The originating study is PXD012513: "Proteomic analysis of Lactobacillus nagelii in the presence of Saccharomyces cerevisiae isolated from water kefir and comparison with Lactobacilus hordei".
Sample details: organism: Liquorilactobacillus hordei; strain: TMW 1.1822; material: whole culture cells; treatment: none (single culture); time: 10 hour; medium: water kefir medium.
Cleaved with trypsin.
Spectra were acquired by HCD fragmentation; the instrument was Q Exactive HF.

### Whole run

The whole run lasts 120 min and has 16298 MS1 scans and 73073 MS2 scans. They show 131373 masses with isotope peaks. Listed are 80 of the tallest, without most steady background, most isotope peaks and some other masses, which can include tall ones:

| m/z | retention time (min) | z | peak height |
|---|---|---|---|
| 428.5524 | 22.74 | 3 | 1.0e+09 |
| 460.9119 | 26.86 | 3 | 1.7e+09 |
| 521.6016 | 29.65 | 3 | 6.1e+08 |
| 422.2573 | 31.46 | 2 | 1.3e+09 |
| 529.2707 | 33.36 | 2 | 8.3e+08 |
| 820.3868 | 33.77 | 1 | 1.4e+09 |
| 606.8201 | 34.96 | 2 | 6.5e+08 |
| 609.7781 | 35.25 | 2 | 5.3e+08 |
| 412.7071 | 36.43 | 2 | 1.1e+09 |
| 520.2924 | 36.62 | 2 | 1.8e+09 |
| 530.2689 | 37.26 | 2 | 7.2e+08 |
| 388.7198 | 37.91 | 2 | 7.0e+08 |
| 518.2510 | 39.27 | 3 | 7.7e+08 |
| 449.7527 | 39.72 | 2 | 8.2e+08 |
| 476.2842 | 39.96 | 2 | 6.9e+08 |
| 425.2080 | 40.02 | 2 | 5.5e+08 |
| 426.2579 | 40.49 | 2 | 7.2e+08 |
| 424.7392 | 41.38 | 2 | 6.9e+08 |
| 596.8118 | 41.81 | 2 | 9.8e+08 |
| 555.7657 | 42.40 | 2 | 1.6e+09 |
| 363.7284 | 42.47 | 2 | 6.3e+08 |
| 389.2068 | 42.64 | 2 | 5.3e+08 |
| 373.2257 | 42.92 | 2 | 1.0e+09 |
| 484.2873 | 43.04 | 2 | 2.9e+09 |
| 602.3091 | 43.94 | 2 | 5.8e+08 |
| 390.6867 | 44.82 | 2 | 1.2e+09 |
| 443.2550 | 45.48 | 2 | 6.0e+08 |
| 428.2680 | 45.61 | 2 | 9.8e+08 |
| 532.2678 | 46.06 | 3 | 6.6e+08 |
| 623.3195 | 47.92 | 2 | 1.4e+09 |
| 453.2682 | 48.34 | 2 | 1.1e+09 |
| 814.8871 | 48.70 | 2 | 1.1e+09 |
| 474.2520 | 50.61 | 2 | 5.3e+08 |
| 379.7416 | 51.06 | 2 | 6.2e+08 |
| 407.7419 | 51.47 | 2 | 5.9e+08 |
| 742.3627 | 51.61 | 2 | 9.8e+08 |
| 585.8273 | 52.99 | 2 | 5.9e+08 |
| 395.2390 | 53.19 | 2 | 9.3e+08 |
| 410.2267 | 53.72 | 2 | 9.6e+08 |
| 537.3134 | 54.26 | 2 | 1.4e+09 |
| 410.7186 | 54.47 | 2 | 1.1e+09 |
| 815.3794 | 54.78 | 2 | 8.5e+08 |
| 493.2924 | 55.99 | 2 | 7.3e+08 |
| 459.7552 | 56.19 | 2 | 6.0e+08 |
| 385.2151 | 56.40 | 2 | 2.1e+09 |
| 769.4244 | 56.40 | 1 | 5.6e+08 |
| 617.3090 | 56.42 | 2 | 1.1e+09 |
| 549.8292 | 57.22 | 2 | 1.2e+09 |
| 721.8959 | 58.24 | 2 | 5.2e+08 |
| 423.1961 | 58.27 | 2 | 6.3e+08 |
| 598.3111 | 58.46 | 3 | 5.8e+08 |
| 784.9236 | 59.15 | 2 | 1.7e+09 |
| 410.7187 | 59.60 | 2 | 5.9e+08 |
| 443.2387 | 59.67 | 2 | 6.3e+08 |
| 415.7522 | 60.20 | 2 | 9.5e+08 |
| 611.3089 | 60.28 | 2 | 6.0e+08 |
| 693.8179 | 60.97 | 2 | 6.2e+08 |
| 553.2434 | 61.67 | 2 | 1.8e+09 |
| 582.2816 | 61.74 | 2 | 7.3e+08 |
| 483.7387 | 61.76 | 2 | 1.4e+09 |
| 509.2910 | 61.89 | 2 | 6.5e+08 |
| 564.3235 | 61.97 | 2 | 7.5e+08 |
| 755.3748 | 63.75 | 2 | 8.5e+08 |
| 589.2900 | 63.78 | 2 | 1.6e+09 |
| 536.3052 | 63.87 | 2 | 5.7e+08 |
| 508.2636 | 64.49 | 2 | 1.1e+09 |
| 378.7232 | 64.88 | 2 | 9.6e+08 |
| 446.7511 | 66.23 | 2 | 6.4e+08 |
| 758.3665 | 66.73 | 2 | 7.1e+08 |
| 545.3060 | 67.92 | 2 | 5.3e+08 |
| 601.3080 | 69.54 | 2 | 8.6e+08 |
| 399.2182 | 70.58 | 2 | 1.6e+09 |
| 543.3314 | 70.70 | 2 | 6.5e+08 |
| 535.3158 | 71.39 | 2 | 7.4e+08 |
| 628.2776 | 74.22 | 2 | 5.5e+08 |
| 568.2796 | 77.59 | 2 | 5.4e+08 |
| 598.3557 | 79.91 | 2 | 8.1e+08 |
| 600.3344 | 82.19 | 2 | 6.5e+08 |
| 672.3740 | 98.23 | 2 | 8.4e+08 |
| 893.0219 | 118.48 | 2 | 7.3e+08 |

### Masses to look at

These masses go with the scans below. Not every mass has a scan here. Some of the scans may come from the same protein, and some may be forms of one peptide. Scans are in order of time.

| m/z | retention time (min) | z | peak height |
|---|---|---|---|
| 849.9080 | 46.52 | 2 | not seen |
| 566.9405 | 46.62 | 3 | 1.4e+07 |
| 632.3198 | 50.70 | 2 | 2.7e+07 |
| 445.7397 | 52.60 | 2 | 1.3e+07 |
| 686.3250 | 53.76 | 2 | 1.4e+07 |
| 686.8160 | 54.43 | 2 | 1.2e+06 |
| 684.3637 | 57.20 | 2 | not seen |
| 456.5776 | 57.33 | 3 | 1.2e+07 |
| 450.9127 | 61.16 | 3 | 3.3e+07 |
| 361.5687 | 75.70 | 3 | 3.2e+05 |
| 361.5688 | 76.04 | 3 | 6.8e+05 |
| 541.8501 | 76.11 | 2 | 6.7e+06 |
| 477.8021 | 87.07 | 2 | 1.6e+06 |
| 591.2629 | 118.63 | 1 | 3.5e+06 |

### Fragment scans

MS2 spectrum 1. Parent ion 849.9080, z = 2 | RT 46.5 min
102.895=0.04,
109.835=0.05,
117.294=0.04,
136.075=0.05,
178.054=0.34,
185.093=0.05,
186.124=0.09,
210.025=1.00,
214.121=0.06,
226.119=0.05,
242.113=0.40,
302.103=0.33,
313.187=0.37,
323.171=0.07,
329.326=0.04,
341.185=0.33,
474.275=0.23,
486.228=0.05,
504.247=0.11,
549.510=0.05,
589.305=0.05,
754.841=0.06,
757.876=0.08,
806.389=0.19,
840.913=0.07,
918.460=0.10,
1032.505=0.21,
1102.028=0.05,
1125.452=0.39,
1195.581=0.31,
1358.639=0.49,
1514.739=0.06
Fragment ions: 136.075 [imm(Y)]; 185.093 [b2]; 214.121 [a3]; 242.113 [b3]; 313.187 [a4]; 323.171 [b4-H2O]; 341.185 [b4]; 474.275 [y4]; 486.228 [b5-H2O]; 504.247 [b5]; 589.305 [y5]; 757.876 [y13^2]; 806.389 [y14^2]; 840.913 [prec-H2O^2]; 918.460 [y8]; 1032.505 [y9]; 1195.581 [y10]; 1358.639 [y11]; 1514.739 [y13]
Peptide: SPGVYYNSELDKNGR
Certainty: 99%
Alternative assignments: none
Protein: DNA-directed RNA polymerase subunit beta (rpoB, A0A3Q8CXX9, Liquorilactobacillus hordei)

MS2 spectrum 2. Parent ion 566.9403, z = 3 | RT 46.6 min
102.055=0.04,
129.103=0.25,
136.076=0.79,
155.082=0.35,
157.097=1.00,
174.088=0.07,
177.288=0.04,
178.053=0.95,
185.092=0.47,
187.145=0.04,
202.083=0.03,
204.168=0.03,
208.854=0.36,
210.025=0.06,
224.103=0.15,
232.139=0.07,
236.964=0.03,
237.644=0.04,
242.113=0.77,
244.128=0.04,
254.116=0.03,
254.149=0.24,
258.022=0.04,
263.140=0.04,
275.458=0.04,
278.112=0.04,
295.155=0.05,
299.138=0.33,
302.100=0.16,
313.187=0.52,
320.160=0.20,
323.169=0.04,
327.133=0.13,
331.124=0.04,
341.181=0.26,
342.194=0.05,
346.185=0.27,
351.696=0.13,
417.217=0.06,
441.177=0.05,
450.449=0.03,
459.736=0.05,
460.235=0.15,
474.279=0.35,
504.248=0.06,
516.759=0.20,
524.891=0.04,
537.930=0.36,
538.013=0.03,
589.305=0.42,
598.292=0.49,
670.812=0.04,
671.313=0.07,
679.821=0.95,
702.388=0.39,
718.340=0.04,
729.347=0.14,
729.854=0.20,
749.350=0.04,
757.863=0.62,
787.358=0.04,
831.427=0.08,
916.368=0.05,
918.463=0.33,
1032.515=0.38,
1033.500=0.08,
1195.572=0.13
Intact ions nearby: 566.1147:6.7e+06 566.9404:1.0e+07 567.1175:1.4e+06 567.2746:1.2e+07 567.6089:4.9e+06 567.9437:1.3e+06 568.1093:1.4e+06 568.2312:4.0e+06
The same neutral mass as scan 1, at another charge and at about the same time. The peaks in common include that scan's b4, b5, y4, y5, y8, y9, y10 and y13^2.
Fragment ions: 102.055 [imm(E)]; 136.076 [imm(Y)]; 155.082 [internal-PG]; 157.097 [a2]; 174.088 [internal-NS-CO]; 185.092 [b2]; 202.083 [internal-NS]; 224.103 [b3-H2O]; 232.139 [y2]; 237.644 [y4^2]; 242.113 [b3]; 244.128 [internal-DK]; 254.149 [internal-PGV]; 263.140 [internal-VY]; 278.112 [internal-YN]; 295.155 [y5^2]; 299.138 [internal-YY-CO]; 313.187 [a4]; 320.160 [internal-GVY]; 323.169 [b4-H2O]; 327.133 [internal-YY]; 331.124 [internal-NSE]; 341.181 [b4]; 346.185 [y3]; 351.696 [y6^2]; 441.177 [internal-YYN]; 459.736 [y8^2]; 474.279 [y4]; 504.248 [b5]; 516.759 [y9^2]; 537.930 [y14^3]; 589.305 [y5]; 598.292 [y10^2]; 670.812 [y11-H2O^2]; 671.313 [y11-NH3^2]; 679.821 [y11^2]; 702.388 [y6]; 729.347 [y12^2]; 729.854 [y12^2+i]; 749.350 [y13-NH3^2]; 757.863 [y13^2]; 831.427 [y7]; 918.463 [y8]; 1032.515 [y9]; 1195.572 [y10]
Peptide: SPGVYYNSELDKNGR
Certainty: 99%
Alternative assignments: none
Protein: DNA-directed RNA polymerase subunit beta (rpoB, A0A3Q8CXX9, Liquorilactobacillus hordei)

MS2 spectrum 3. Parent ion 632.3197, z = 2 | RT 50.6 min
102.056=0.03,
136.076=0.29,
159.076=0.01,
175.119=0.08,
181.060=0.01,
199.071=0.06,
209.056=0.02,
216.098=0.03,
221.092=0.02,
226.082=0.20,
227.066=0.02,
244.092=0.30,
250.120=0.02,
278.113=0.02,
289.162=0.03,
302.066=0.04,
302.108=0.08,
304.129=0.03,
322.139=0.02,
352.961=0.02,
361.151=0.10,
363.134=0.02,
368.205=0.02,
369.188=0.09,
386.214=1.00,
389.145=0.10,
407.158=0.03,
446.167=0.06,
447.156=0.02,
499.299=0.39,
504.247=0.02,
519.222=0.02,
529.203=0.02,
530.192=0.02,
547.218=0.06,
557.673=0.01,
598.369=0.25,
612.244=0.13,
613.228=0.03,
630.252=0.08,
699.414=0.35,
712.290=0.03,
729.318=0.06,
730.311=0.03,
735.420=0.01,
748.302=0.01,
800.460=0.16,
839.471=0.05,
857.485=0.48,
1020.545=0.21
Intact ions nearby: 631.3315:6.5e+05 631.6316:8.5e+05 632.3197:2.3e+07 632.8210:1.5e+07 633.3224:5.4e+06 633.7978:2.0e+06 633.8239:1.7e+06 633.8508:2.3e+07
Fragment ions: 102.056 [a1]; 136.076 [imm(Y)]; 159.076 [internal-GT]; 175.119 [y1]; 216.098 [a2]; 221.092 [internal-YG]; 226.082 [b2-H2O]; 227.066 [b2-NH3]; 244.092 [b2]; 250.120 [internal-NY-CO]; 278.113 [internal-NY]; 289.162 [y2]; 304.129 [internal-YGT-H2O]; 322.139 [internal-YGT]; 368.205 [y3-H2O]; 369.188 [y3-NH3]; 386.214 [y3]; 389.145 [b3-H2O]; 407.158 [b3]; 446.167 [b4-H2O]; 447.156 [b4-NH3]; 499.299 [y4]; 547.218 [b5-H2O]; 598.369 [y5]; 699.414 [y6]; 800.460 [y7]; 839.471 [y8-H2O]; 857.485 [y8]; 1020.545 [y9]
Peptide: ENYGTTVIPNR
Certainty: 99%
Alternative assignments: none
Protein: DNA-directed RNA polymerase subunit beta (rpoB, A0A3Q8CXX9, Liquorilactobacillus hordei)

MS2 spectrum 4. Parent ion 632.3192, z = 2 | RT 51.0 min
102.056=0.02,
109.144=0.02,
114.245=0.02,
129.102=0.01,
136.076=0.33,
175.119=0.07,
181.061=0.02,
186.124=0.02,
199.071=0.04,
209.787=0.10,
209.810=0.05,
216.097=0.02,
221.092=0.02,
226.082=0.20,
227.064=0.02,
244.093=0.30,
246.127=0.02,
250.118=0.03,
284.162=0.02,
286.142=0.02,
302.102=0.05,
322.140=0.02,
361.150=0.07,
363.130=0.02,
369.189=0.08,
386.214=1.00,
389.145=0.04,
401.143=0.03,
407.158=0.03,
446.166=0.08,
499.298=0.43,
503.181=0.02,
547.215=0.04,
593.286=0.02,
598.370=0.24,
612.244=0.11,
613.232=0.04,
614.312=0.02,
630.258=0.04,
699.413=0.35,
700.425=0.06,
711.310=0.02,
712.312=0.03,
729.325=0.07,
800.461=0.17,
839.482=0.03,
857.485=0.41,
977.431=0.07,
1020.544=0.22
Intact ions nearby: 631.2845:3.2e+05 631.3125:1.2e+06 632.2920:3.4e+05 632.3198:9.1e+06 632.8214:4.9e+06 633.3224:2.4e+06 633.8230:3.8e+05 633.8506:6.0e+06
Same precursor as scan 3 and at about the same time. The peaks in common include scan 3's y1, y3, y4, y5, y6, y7, y8 and y9.
Fragment ions: 102.056 [a1]; 136.076 [imm(Y)]; 175.119 [y1]; 216.097 [a2]; 221.092 [internal-YG]; 226.082 [b2-H2O]; 227.064 [b2-NH3]; 244.093 [b2]; 322.140 [internal-YGT]; 369.189 [y3-NH3]; 386.214 [y3]; 389.145 [b3-H2O]; 407.158 [b3]; 446.166 [b4-H2O]; 499.298 [y4]; 547.215 [b5-H2O]; 598.370 [y5]; 699.413 [y6]; 800.461 [y7]; 839.482 [y8-H2O]; 857.485 [y8]; 1020.544 [y9]
Peptide: ENYGTTVIPNR
Certainty: 99%
Alternative assignments: none
Protein: DNA-directed RNA polymerase subunit beta (rpoB, A0A3Q8CXX9, Liquorilactobacillus hordei)

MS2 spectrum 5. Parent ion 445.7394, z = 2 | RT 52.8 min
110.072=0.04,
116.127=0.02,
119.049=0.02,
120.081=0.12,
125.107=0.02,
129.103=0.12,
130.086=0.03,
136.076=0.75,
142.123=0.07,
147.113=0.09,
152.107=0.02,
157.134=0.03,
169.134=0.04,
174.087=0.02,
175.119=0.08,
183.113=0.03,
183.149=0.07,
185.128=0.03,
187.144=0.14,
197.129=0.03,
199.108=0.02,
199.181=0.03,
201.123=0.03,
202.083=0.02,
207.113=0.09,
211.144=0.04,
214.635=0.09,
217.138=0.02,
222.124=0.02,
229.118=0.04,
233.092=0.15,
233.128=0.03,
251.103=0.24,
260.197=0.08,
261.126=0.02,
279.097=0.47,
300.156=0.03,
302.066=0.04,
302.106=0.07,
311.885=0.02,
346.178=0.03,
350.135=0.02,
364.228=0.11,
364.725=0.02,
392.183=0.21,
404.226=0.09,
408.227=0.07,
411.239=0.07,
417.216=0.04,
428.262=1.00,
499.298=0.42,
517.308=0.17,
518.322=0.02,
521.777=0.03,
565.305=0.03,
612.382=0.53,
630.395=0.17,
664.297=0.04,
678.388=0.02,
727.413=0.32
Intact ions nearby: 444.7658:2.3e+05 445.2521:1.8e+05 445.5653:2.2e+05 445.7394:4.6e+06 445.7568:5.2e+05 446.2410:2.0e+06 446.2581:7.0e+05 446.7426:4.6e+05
Fragment ions: 136.076 [imm(Y)]; 157.134 [internal-LA-CO]; 169.134 [internal-PV-CO]; 175.119 [y1]; 185.128 [internal-LA]; 197.129 [internal-PV]; 201.123 [internal-DL-CO]; 214.635 [y4^2]; 229.118 [internal-DL]; 251.103 [a2]; 279.097 [b2]; 300.156 [internal-DLA]; 392.183 [b3]; 411.239 [y4-NH3]; 428.262 [y4]; 499.298 [y5]; 612.382 [y6]; 727.413 [y7]
Peptide: YDLAPVGR
Certainty: 99%
Alternative assignments: none
Protein: DNA-directed RNA polymerase subunit beta (rpoB, A0A3Q8CXX9, Liquorilactobacillus hordei)

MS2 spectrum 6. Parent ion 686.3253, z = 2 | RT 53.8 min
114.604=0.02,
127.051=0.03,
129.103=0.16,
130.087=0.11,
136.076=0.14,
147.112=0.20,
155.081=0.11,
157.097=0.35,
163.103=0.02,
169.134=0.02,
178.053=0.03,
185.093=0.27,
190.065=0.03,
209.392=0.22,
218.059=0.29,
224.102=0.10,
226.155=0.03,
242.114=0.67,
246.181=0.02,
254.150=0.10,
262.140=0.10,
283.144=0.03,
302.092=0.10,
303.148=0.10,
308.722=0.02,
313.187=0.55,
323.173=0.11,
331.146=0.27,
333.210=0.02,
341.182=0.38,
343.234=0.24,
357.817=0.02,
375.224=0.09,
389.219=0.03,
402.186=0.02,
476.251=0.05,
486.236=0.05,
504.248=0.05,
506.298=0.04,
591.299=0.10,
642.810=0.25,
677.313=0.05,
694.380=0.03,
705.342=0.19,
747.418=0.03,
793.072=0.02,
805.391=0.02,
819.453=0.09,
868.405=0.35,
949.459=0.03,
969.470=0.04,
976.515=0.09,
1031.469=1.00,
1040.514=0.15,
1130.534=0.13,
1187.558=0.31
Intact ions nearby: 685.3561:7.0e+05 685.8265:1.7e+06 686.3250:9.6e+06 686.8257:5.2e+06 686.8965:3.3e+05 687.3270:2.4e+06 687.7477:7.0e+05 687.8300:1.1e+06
Compared with scan 2, this peptide measures about 327.16 Da lighter. Recurring here: that scan's b2, b3, b4 and b5. Shifted by that mass: scan 2's y4 to 147.112 (y1 here), y5 to 262.140 (y2 here), y6 to 375.224 (y3 here), y8 to 591.299 (y5 here), y9 to 705.342 (y6 here).
Fragment ions: 129.103 [y1-H2O]; 130.087 [y1-NH3]; 136.076 [imm(Y)]; 147.112 [y1]; 155.081 [internal-PG]; 157.097 [a2]; 185.093 [b2]; 224.102 [b3-H2O]; 242.114 [b3]; 254.150 [internal-PGV]; 262.140 [y2]; 313.187 [a4]; 323.173 [b4-H2O]; 341.182 [b4]; 375.224 [y3]; 476.251 [a5]; 486.236 [b5-H2O]; 504.248 [b5]; 591.299 [y5]; 642.810 [y11^2]; 705.342 [y6]; 868.405 [y7]; 1031.469 [y8]; 1130.534 [y9]; 1187.558 [y10]
Peptide: SPGVYYNSELDK
Certainty: 99%
Alternative assignments: none
Protein: DNA-directed RNA polymerase subunit beta (rpoB, A0A3Q8CXX9, Liquorilactobacillus hordei)

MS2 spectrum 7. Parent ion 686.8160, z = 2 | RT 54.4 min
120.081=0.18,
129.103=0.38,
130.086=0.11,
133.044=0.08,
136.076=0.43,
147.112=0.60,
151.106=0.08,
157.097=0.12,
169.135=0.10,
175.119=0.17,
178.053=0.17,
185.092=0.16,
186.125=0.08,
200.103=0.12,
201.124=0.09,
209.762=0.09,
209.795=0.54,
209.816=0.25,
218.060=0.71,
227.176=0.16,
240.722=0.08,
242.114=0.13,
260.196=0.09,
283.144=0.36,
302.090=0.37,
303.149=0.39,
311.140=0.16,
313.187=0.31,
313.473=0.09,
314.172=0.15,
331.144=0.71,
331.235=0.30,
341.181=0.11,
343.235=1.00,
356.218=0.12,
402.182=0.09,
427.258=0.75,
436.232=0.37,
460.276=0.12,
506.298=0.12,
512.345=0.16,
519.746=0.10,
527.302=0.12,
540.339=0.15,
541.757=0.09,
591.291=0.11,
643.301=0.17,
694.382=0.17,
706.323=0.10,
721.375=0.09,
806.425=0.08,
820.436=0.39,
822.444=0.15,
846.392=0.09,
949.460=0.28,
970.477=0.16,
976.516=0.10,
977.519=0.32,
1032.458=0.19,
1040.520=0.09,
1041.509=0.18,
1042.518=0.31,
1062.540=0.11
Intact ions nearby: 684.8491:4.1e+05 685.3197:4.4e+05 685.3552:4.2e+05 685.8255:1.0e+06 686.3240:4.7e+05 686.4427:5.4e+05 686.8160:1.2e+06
Compared with scan 6, this peptide measures about 0.98 Da heavier. Recurring here: that scan's b2, b3, b4, y1 and y5. Moved by the same mass, divided by the ion's charge: that scan's y6 to 706.323, y8 to 1032.458, y11^2 to 643.301.
Fragment ions: 129.103 [y1-H2O]; 130.086 [y1-NH3]; 136.076 [imm(Y)]; 147.112 [y1]; 157.097 [a2]; 185.092 [b2]; 242.114 [b3]; 313.187 [a4]; 341.181 [b4]; 591.291 [y5]; 643.301 [y11^2]; 706.323 [y6]; 1032.458 [y8]
Peptide: SPGVYYN(+0.98)SELDK
Certainty: 85%
Alternative assignments: none
Protein: DNA-directed RNA polymerase subunit beta (rpoB, A0A3Q8CXX9, Liquorilactobacillus hordei)

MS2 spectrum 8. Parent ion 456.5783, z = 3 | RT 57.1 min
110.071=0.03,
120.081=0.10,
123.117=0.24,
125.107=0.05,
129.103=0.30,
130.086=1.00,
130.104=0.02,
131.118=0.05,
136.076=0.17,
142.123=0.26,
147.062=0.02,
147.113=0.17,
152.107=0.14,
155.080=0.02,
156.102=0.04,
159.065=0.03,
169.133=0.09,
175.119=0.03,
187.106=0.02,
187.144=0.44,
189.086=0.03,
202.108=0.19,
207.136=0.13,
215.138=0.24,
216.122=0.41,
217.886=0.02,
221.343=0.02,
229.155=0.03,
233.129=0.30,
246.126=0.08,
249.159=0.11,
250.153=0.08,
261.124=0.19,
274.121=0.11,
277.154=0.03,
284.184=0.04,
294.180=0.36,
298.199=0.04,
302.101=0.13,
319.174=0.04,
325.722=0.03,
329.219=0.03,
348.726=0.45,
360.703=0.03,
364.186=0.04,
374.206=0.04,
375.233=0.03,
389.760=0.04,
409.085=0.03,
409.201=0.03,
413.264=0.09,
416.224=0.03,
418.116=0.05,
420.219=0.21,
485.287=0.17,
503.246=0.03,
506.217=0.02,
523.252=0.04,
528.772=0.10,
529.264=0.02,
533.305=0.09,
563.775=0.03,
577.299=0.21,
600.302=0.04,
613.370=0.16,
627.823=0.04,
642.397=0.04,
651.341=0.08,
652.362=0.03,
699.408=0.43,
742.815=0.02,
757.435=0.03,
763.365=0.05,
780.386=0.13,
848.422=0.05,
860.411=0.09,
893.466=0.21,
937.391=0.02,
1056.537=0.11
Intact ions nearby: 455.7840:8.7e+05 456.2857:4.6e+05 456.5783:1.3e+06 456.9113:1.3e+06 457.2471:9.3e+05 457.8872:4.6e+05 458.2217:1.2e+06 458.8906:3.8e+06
Fragment ions: 120.081 [imm(F)]; 129.103 [y1-H2O]; 130.086 [y1-NH3]; 130.104 [y1-H2O+i]; 136.076 [imm(Y)]; 147.113 [y1]; 187.144 [a2]; 215.138 [b2]; 277.154 [y2-NH3]; 294.180 [y2]; 374.206 [internal-PYL]; 409.201 [y3]; 503.246 [internal-PYLE]; 506.217 [y4-NH3]; 523.252 [y4]; 528.772 [y8^2]; 529.264 [b9-NH3^2]; 577.299 [y9^2]; 627.823 [y10^2]; 651.341 [y5]; 763.365 [y6-NH3]; 780.386 [y6]; 893.466 [y7]; 1056.537 [y8]
Peptide: LTPYLEKNDFK
Certainty: 99%
Alternative assignments: none
Protein: DNA-directed RNA polymerase subunit beta (rpoB, A0A3Q8CXX9, Liquorilactobacillus hordei)

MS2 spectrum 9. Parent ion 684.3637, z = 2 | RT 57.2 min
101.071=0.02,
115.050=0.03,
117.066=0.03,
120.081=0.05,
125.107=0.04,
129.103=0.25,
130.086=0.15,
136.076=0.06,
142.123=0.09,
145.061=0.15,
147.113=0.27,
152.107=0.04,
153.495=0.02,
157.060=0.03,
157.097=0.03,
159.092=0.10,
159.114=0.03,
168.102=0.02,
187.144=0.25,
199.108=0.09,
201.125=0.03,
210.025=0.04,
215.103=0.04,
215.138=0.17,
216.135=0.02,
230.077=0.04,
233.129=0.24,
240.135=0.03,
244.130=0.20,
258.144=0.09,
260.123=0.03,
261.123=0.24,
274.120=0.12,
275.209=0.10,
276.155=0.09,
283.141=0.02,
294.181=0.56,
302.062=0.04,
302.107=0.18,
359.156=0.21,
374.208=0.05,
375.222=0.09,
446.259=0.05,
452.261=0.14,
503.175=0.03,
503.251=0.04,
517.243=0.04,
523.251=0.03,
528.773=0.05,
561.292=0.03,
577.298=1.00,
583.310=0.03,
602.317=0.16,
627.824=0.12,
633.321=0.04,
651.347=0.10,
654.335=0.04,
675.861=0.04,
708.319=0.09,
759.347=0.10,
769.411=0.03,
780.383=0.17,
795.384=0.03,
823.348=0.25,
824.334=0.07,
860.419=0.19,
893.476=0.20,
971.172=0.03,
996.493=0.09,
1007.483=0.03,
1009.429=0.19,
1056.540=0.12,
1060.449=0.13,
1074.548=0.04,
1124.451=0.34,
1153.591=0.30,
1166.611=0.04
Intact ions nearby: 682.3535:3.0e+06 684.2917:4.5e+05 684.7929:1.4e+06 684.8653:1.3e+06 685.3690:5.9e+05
The same neutral mass as scan 8, in a different charge state and at about the same time. The peaks in common include that scan's y4, y5, y6, y7, y8, y8^2, y9^2 and y10^2.
Fragment ions: 120.081 [imm(F)]; 129.103 [y1-H2O]; 130.086 [y1-NH3]; 136.076 [imm(Y)]; 147.113 [y1]; 187.144 [a2]; 199.108 [internal-TP]; 215.138 [b2]; 230.077 [internal-ND]; 233.129 [internal-PY-CO]; 240.135 [internal-EK-H2O]; 258.144 [internal-EK]; 261.123 [internal-PY]; 294.181 [y2]; 374.208 [internal-PYL]; 503.251 [internal-PYLE]; 523.251 [y4]; 528.773 [y8^2]; 577.298 [y9^2]; 627.824 [y10^2]; 651.347 [y5]; 780.383 [y6]; 893.476 [y7]; 1056.540 [y8]; 1074.548 [b9]; 1153.591 [y9]
Peptide: LTPYLEKNDFK
Certainty: 99%
Alternative assignments: none
Protein: DNA-directed RNA polymerase subunit beta (rpoB, A0A3Q8CXX9, Liquorilactobacillus hordei)

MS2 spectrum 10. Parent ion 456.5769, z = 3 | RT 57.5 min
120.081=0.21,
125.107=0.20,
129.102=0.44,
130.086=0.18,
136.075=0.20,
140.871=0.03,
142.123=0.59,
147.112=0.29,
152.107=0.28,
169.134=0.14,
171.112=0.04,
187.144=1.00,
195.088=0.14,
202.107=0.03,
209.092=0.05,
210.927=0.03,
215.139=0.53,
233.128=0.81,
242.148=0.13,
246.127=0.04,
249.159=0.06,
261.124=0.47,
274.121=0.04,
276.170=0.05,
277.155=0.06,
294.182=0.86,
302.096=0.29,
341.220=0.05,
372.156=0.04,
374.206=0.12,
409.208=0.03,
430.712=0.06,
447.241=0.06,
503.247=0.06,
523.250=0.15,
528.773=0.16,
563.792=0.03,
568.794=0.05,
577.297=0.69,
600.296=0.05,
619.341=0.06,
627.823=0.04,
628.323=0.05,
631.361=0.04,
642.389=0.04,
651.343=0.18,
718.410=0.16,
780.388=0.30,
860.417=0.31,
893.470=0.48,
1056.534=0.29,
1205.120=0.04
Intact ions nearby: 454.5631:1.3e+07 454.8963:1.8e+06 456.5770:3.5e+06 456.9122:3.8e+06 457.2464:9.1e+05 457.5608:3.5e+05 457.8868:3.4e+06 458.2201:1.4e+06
Same neutral mass as scan 9, at another charge and at about the same time. The peaks in common include that scan's y4, y5, y6, y7, y8, y8^2, y9^2 and y10^2.
Fragment ions: 120.081 [imm(F)]; 129.102 [y1-H2O]; 130.086 [y1-NH3]; 136.075 [imm(Y)]; 147.112 [y1]; 187.144 [a2]; 215.139 [b2]; 233.128 [internal-PY-CO]; 261.124 [internal-PY]; 276.170 [y2-H2O]; 277.155 [y2-NH3]; 294.182 [y2]; 374.206 [internal-PYL]; 409.208 [y3]; 447.241 [y7^2]; 503.247 [internal-PYLE]; 523.250 [y4]; 528.773 [y8^2]; 577.297 [y9^2]; 627.823 [y10^2]; 628.323 [y10^2+i]; 651.343 [y5]; 780.388 [y6]; 893.470 [y7]; 1056.534 [y8]
Peptide: LTPYLEKNDFK
Certainty: 99%
Alternative assignments: none
Protein: DNA-directed RNA polymerase subunit beta (rpoB, A0A3Q8CXX9, Liquorilactobacillus hordei)

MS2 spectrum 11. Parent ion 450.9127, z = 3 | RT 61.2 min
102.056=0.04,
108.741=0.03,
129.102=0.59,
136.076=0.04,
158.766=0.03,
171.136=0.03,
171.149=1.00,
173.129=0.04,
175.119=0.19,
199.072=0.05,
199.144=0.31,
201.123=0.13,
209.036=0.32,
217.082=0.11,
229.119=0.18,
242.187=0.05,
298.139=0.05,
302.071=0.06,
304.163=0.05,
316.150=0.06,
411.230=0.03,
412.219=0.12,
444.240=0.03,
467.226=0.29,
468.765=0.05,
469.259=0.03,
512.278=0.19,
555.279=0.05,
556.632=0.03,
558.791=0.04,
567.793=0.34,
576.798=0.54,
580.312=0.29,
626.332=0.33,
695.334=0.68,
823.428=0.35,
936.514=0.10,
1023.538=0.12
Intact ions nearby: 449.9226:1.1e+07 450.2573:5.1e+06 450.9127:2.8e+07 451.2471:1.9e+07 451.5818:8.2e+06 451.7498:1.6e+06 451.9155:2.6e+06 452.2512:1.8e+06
Fragment ions: 102.056 [imm(E)]; 136.076 [imm(Y)]; 171.149 [a2]; 173.129 [internal-SL-CO]; 175.119 [y1]; 199.072 [internal-ES-H2O]; 199.144 [b2]; 201.123 [internal-SL]; 217.082 [internal-ES]; 229.119 [internal-VE]; 242.187 [internal-LK]; 298.139 [internal-VES-H2O]; 304.163 [y2]; 316.150 [internal-VES]; 412.219 [y6^2]; 467.226 [y3]; 468.765 [y7^2]; 512.278 [y8^2]; 567.793 [y9-H2O^2]; 576.798 [y9^2]; 580.312 [y4]; 626.332 [y10^2]; 695.334 [y5]; 823.428 [y6]; 936.514 [y7]; 1023.538 [y8]
Peptide: VVESLKDIYER
Certainty: 99%
Alternative assignments: none
Protein: DNA-directed RNA polymerase subunit beta (rpoB, A0A3Q8CXX9, Liquorilactobacillus hordei)

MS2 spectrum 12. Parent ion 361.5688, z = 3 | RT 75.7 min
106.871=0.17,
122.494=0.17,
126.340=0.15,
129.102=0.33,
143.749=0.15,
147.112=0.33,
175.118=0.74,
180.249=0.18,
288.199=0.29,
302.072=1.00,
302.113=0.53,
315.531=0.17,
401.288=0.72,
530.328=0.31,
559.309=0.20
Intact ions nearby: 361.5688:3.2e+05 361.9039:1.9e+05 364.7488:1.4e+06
Fragment ions: 175.118 [y1]; 288.199 [y2]; 401.288 [y3]; 530.328 [y4]
Peptide: KIPLTELIR
Certainty: 99%
Alternative assignments: none
Protein: DNA-directed RNA polymerase subunit beta (rpoB, A0A3Q8CXX9, Liquorilactobacillus hordei)

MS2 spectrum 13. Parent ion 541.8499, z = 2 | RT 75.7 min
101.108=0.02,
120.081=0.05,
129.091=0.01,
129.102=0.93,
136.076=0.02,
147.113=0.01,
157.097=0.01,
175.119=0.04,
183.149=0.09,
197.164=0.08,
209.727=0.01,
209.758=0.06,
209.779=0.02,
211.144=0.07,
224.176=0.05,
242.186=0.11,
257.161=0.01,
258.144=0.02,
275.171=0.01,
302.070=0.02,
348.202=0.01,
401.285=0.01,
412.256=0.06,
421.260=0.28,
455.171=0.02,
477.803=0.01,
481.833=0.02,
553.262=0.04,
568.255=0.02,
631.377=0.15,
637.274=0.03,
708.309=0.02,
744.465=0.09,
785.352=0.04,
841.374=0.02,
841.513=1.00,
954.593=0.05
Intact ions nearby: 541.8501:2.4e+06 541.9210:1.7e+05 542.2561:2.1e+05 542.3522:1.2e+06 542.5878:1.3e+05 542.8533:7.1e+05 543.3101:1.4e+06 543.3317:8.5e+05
Fragment ions: 101.108 [a1]; 175.119 [y1]; 183.149 [internal-IP-CO]; 211.144 [internal-IP]; 224.176 [b2-H2O]; 242.186 [b2]; 401.285 [y3]; 412.256 [y7-H2O^2]; 421.260 [y7^2]; 477.803 [y8^2]; 631.377 [y5]; 744.465 [y6]; 841.513 [y7]; 954.593 [y8]
Peptide: KIPLTELIR
Certainty: 99%
Alternative assignments: none
Protein: DNA-directed RNA polymerase subunit beta (rpoB, A0A3Q8CXX9, Liquorilactobacillus hordei)

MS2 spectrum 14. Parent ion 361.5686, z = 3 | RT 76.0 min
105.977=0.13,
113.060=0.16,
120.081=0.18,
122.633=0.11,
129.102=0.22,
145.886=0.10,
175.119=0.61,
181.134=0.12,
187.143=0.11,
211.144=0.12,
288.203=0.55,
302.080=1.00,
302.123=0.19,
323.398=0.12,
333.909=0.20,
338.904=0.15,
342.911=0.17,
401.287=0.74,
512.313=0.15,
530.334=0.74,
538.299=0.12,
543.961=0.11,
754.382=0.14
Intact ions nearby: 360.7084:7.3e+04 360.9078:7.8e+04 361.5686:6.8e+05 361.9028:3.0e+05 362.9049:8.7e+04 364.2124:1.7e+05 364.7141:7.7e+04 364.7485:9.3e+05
Same precursor as scan 12 and at about the same time. The peaks in common include that scan's y1, y2, y3 and y4.
Fragment ions: 175.119 [y1]; 211.144 [internal-IP]; 288.203 [y2]; 401.287 [y3]; 512.313 [y4-H2O]; 530.334 [y4]
Peptide: KIPLTELIR
Certainty: 99%
Alternative assignments: none
Protein: DNA-directed RNA polymerase subunit beta (rpoB, A0A3Q8CXX9, Liquorilactobacillus hordei)

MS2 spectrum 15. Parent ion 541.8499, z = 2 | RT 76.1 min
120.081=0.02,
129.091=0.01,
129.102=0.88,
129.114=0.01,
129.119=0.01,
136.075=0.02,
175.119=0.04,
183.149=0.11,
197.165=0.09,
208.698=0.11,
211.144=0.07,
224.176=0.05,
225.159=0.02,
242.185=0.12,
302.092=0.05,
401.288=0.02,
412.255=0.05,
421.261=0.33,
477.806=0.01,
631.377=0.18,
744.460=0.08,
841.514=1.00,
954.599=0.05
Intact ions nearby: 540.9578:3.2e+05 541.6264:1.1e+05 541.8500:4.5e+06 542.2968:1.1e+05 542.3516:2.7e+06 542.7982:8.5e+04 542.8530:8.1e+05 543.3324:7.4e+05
The same precursor as scan 13 and at about the same time. Recurring here: scan 13's y1, y3, y5, y6, y7, y7^2, y8 and y8^2.
Fragment ions: 129.114 [imm(R)]; 175.119 [y1]; 183.149 [internal-IP-CO]; 211.144 [internal-IP]; 224.176 [b2-H2O]; 225.159 [b2-NH3]; 242.185 [b2]; 401.288 [y3]; 412.255 [y7-H2O^2]; 421.261 [y7^2]; 477.806 [y8^2]; 631.377 [y5]; 744.460 [y6]; 841.514 [y7]; 954.599 [y8]
Peptide: KIPLTELIR
Certainty: 99%
Alternative assignments: none
Protein: DNA-directed RNA polymerase subunit beta (rpoB, A0A3Q8CXX9, Liquorilactobacillus hordei)

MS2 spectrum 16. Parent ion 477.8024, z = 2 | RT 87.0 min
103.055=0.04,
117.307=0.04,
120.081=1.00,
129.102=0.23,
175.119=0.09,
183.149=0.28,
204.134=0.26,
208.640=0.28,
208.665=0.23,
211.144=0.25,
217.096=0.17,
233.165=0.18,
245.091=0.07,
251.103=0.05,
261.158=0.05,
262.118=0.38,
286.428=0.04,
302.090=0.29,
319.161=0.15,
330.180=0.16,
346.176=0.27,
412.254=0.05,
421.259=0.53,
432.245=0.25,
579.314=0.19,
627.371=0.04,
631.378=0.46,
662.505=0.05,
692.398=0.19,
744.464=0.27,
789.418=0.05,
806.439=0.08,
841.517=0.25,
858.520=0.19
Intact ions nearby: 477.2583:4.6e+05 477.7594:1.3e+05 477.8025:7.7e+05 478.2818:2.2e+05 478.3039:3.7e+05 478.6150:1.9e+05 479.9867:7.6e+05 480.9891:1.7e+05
Compared with scan 13, this peptide measures about 128.10 Da lighter. The peaks in common include scan 13's y1, y5, y6, y7 and y7^2.
Fragment ions: 175.119 [y1]; 183.149 [a2]; 211.144 [b2]; 412.254 [y7-H2O^2]; 421.259 [y7^2]; 631.378 [y5]; 744.464 [y6]; 841.517 [y7]
Peptide: IPLTELIR
Certainty: 75%
Alternative assignments: none
Protein: DNA-directed RNA polymerase subunit beta (rpoB, A0A3Q8CXX9, Liquorilactobacillus hordei), if the peptide is right

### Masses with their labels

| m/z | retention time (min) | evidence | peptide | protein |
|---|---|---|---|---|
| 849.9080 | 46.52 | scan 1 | SPGVYYNSELDKNGR | rpoB |
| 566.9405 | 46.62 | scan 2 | SPGVYYNSELDKNGR | rpoB |
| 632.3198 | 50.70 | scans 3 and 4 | ENYGTTVIPNR | rpoB |
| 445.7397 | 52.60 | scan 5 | YDLAPVGR | rpoB |
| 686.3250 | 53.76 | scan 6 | SPGVYYNSELDK | rpoB |
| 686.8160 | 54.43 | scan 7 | SPGVYYN(+0.98)SELDK | rpoB |
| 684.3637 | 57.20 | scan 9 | LTPYLEKNDFK | rpoB |
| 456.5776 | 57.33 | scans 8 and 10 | LTPYLEKNDFK | rpoB |
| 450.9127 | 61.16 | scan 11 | VVESLKDIYER | rpoB |
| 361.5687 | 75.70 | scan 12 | KIPLTELIR | rpoB |
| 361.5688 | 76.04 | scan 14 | KIPLTELIR | rpoB |
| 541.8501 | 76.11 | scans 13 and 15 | KIPLTELIR | rpoB |
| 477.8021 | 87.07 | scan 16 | IPLTELIR (uncertain) | rpoB, if the peptide is right |
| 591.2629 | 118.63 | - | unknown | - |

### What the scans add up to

- Scans 1, 2, 3, 4, 5, 6, 7, 8, 9, 10, 11, 12, 13, 14 and 15: 7 peptides of DNA-directed RNA polymerase subunit beta (rpoB, A0A3Q8CXX9, Liquorilactobacillus hordei). These scans cover residues 141-166, 189-197, 234-244, 270-277 and 323-333 of its 1195 residues. Scan 16 may belong here too.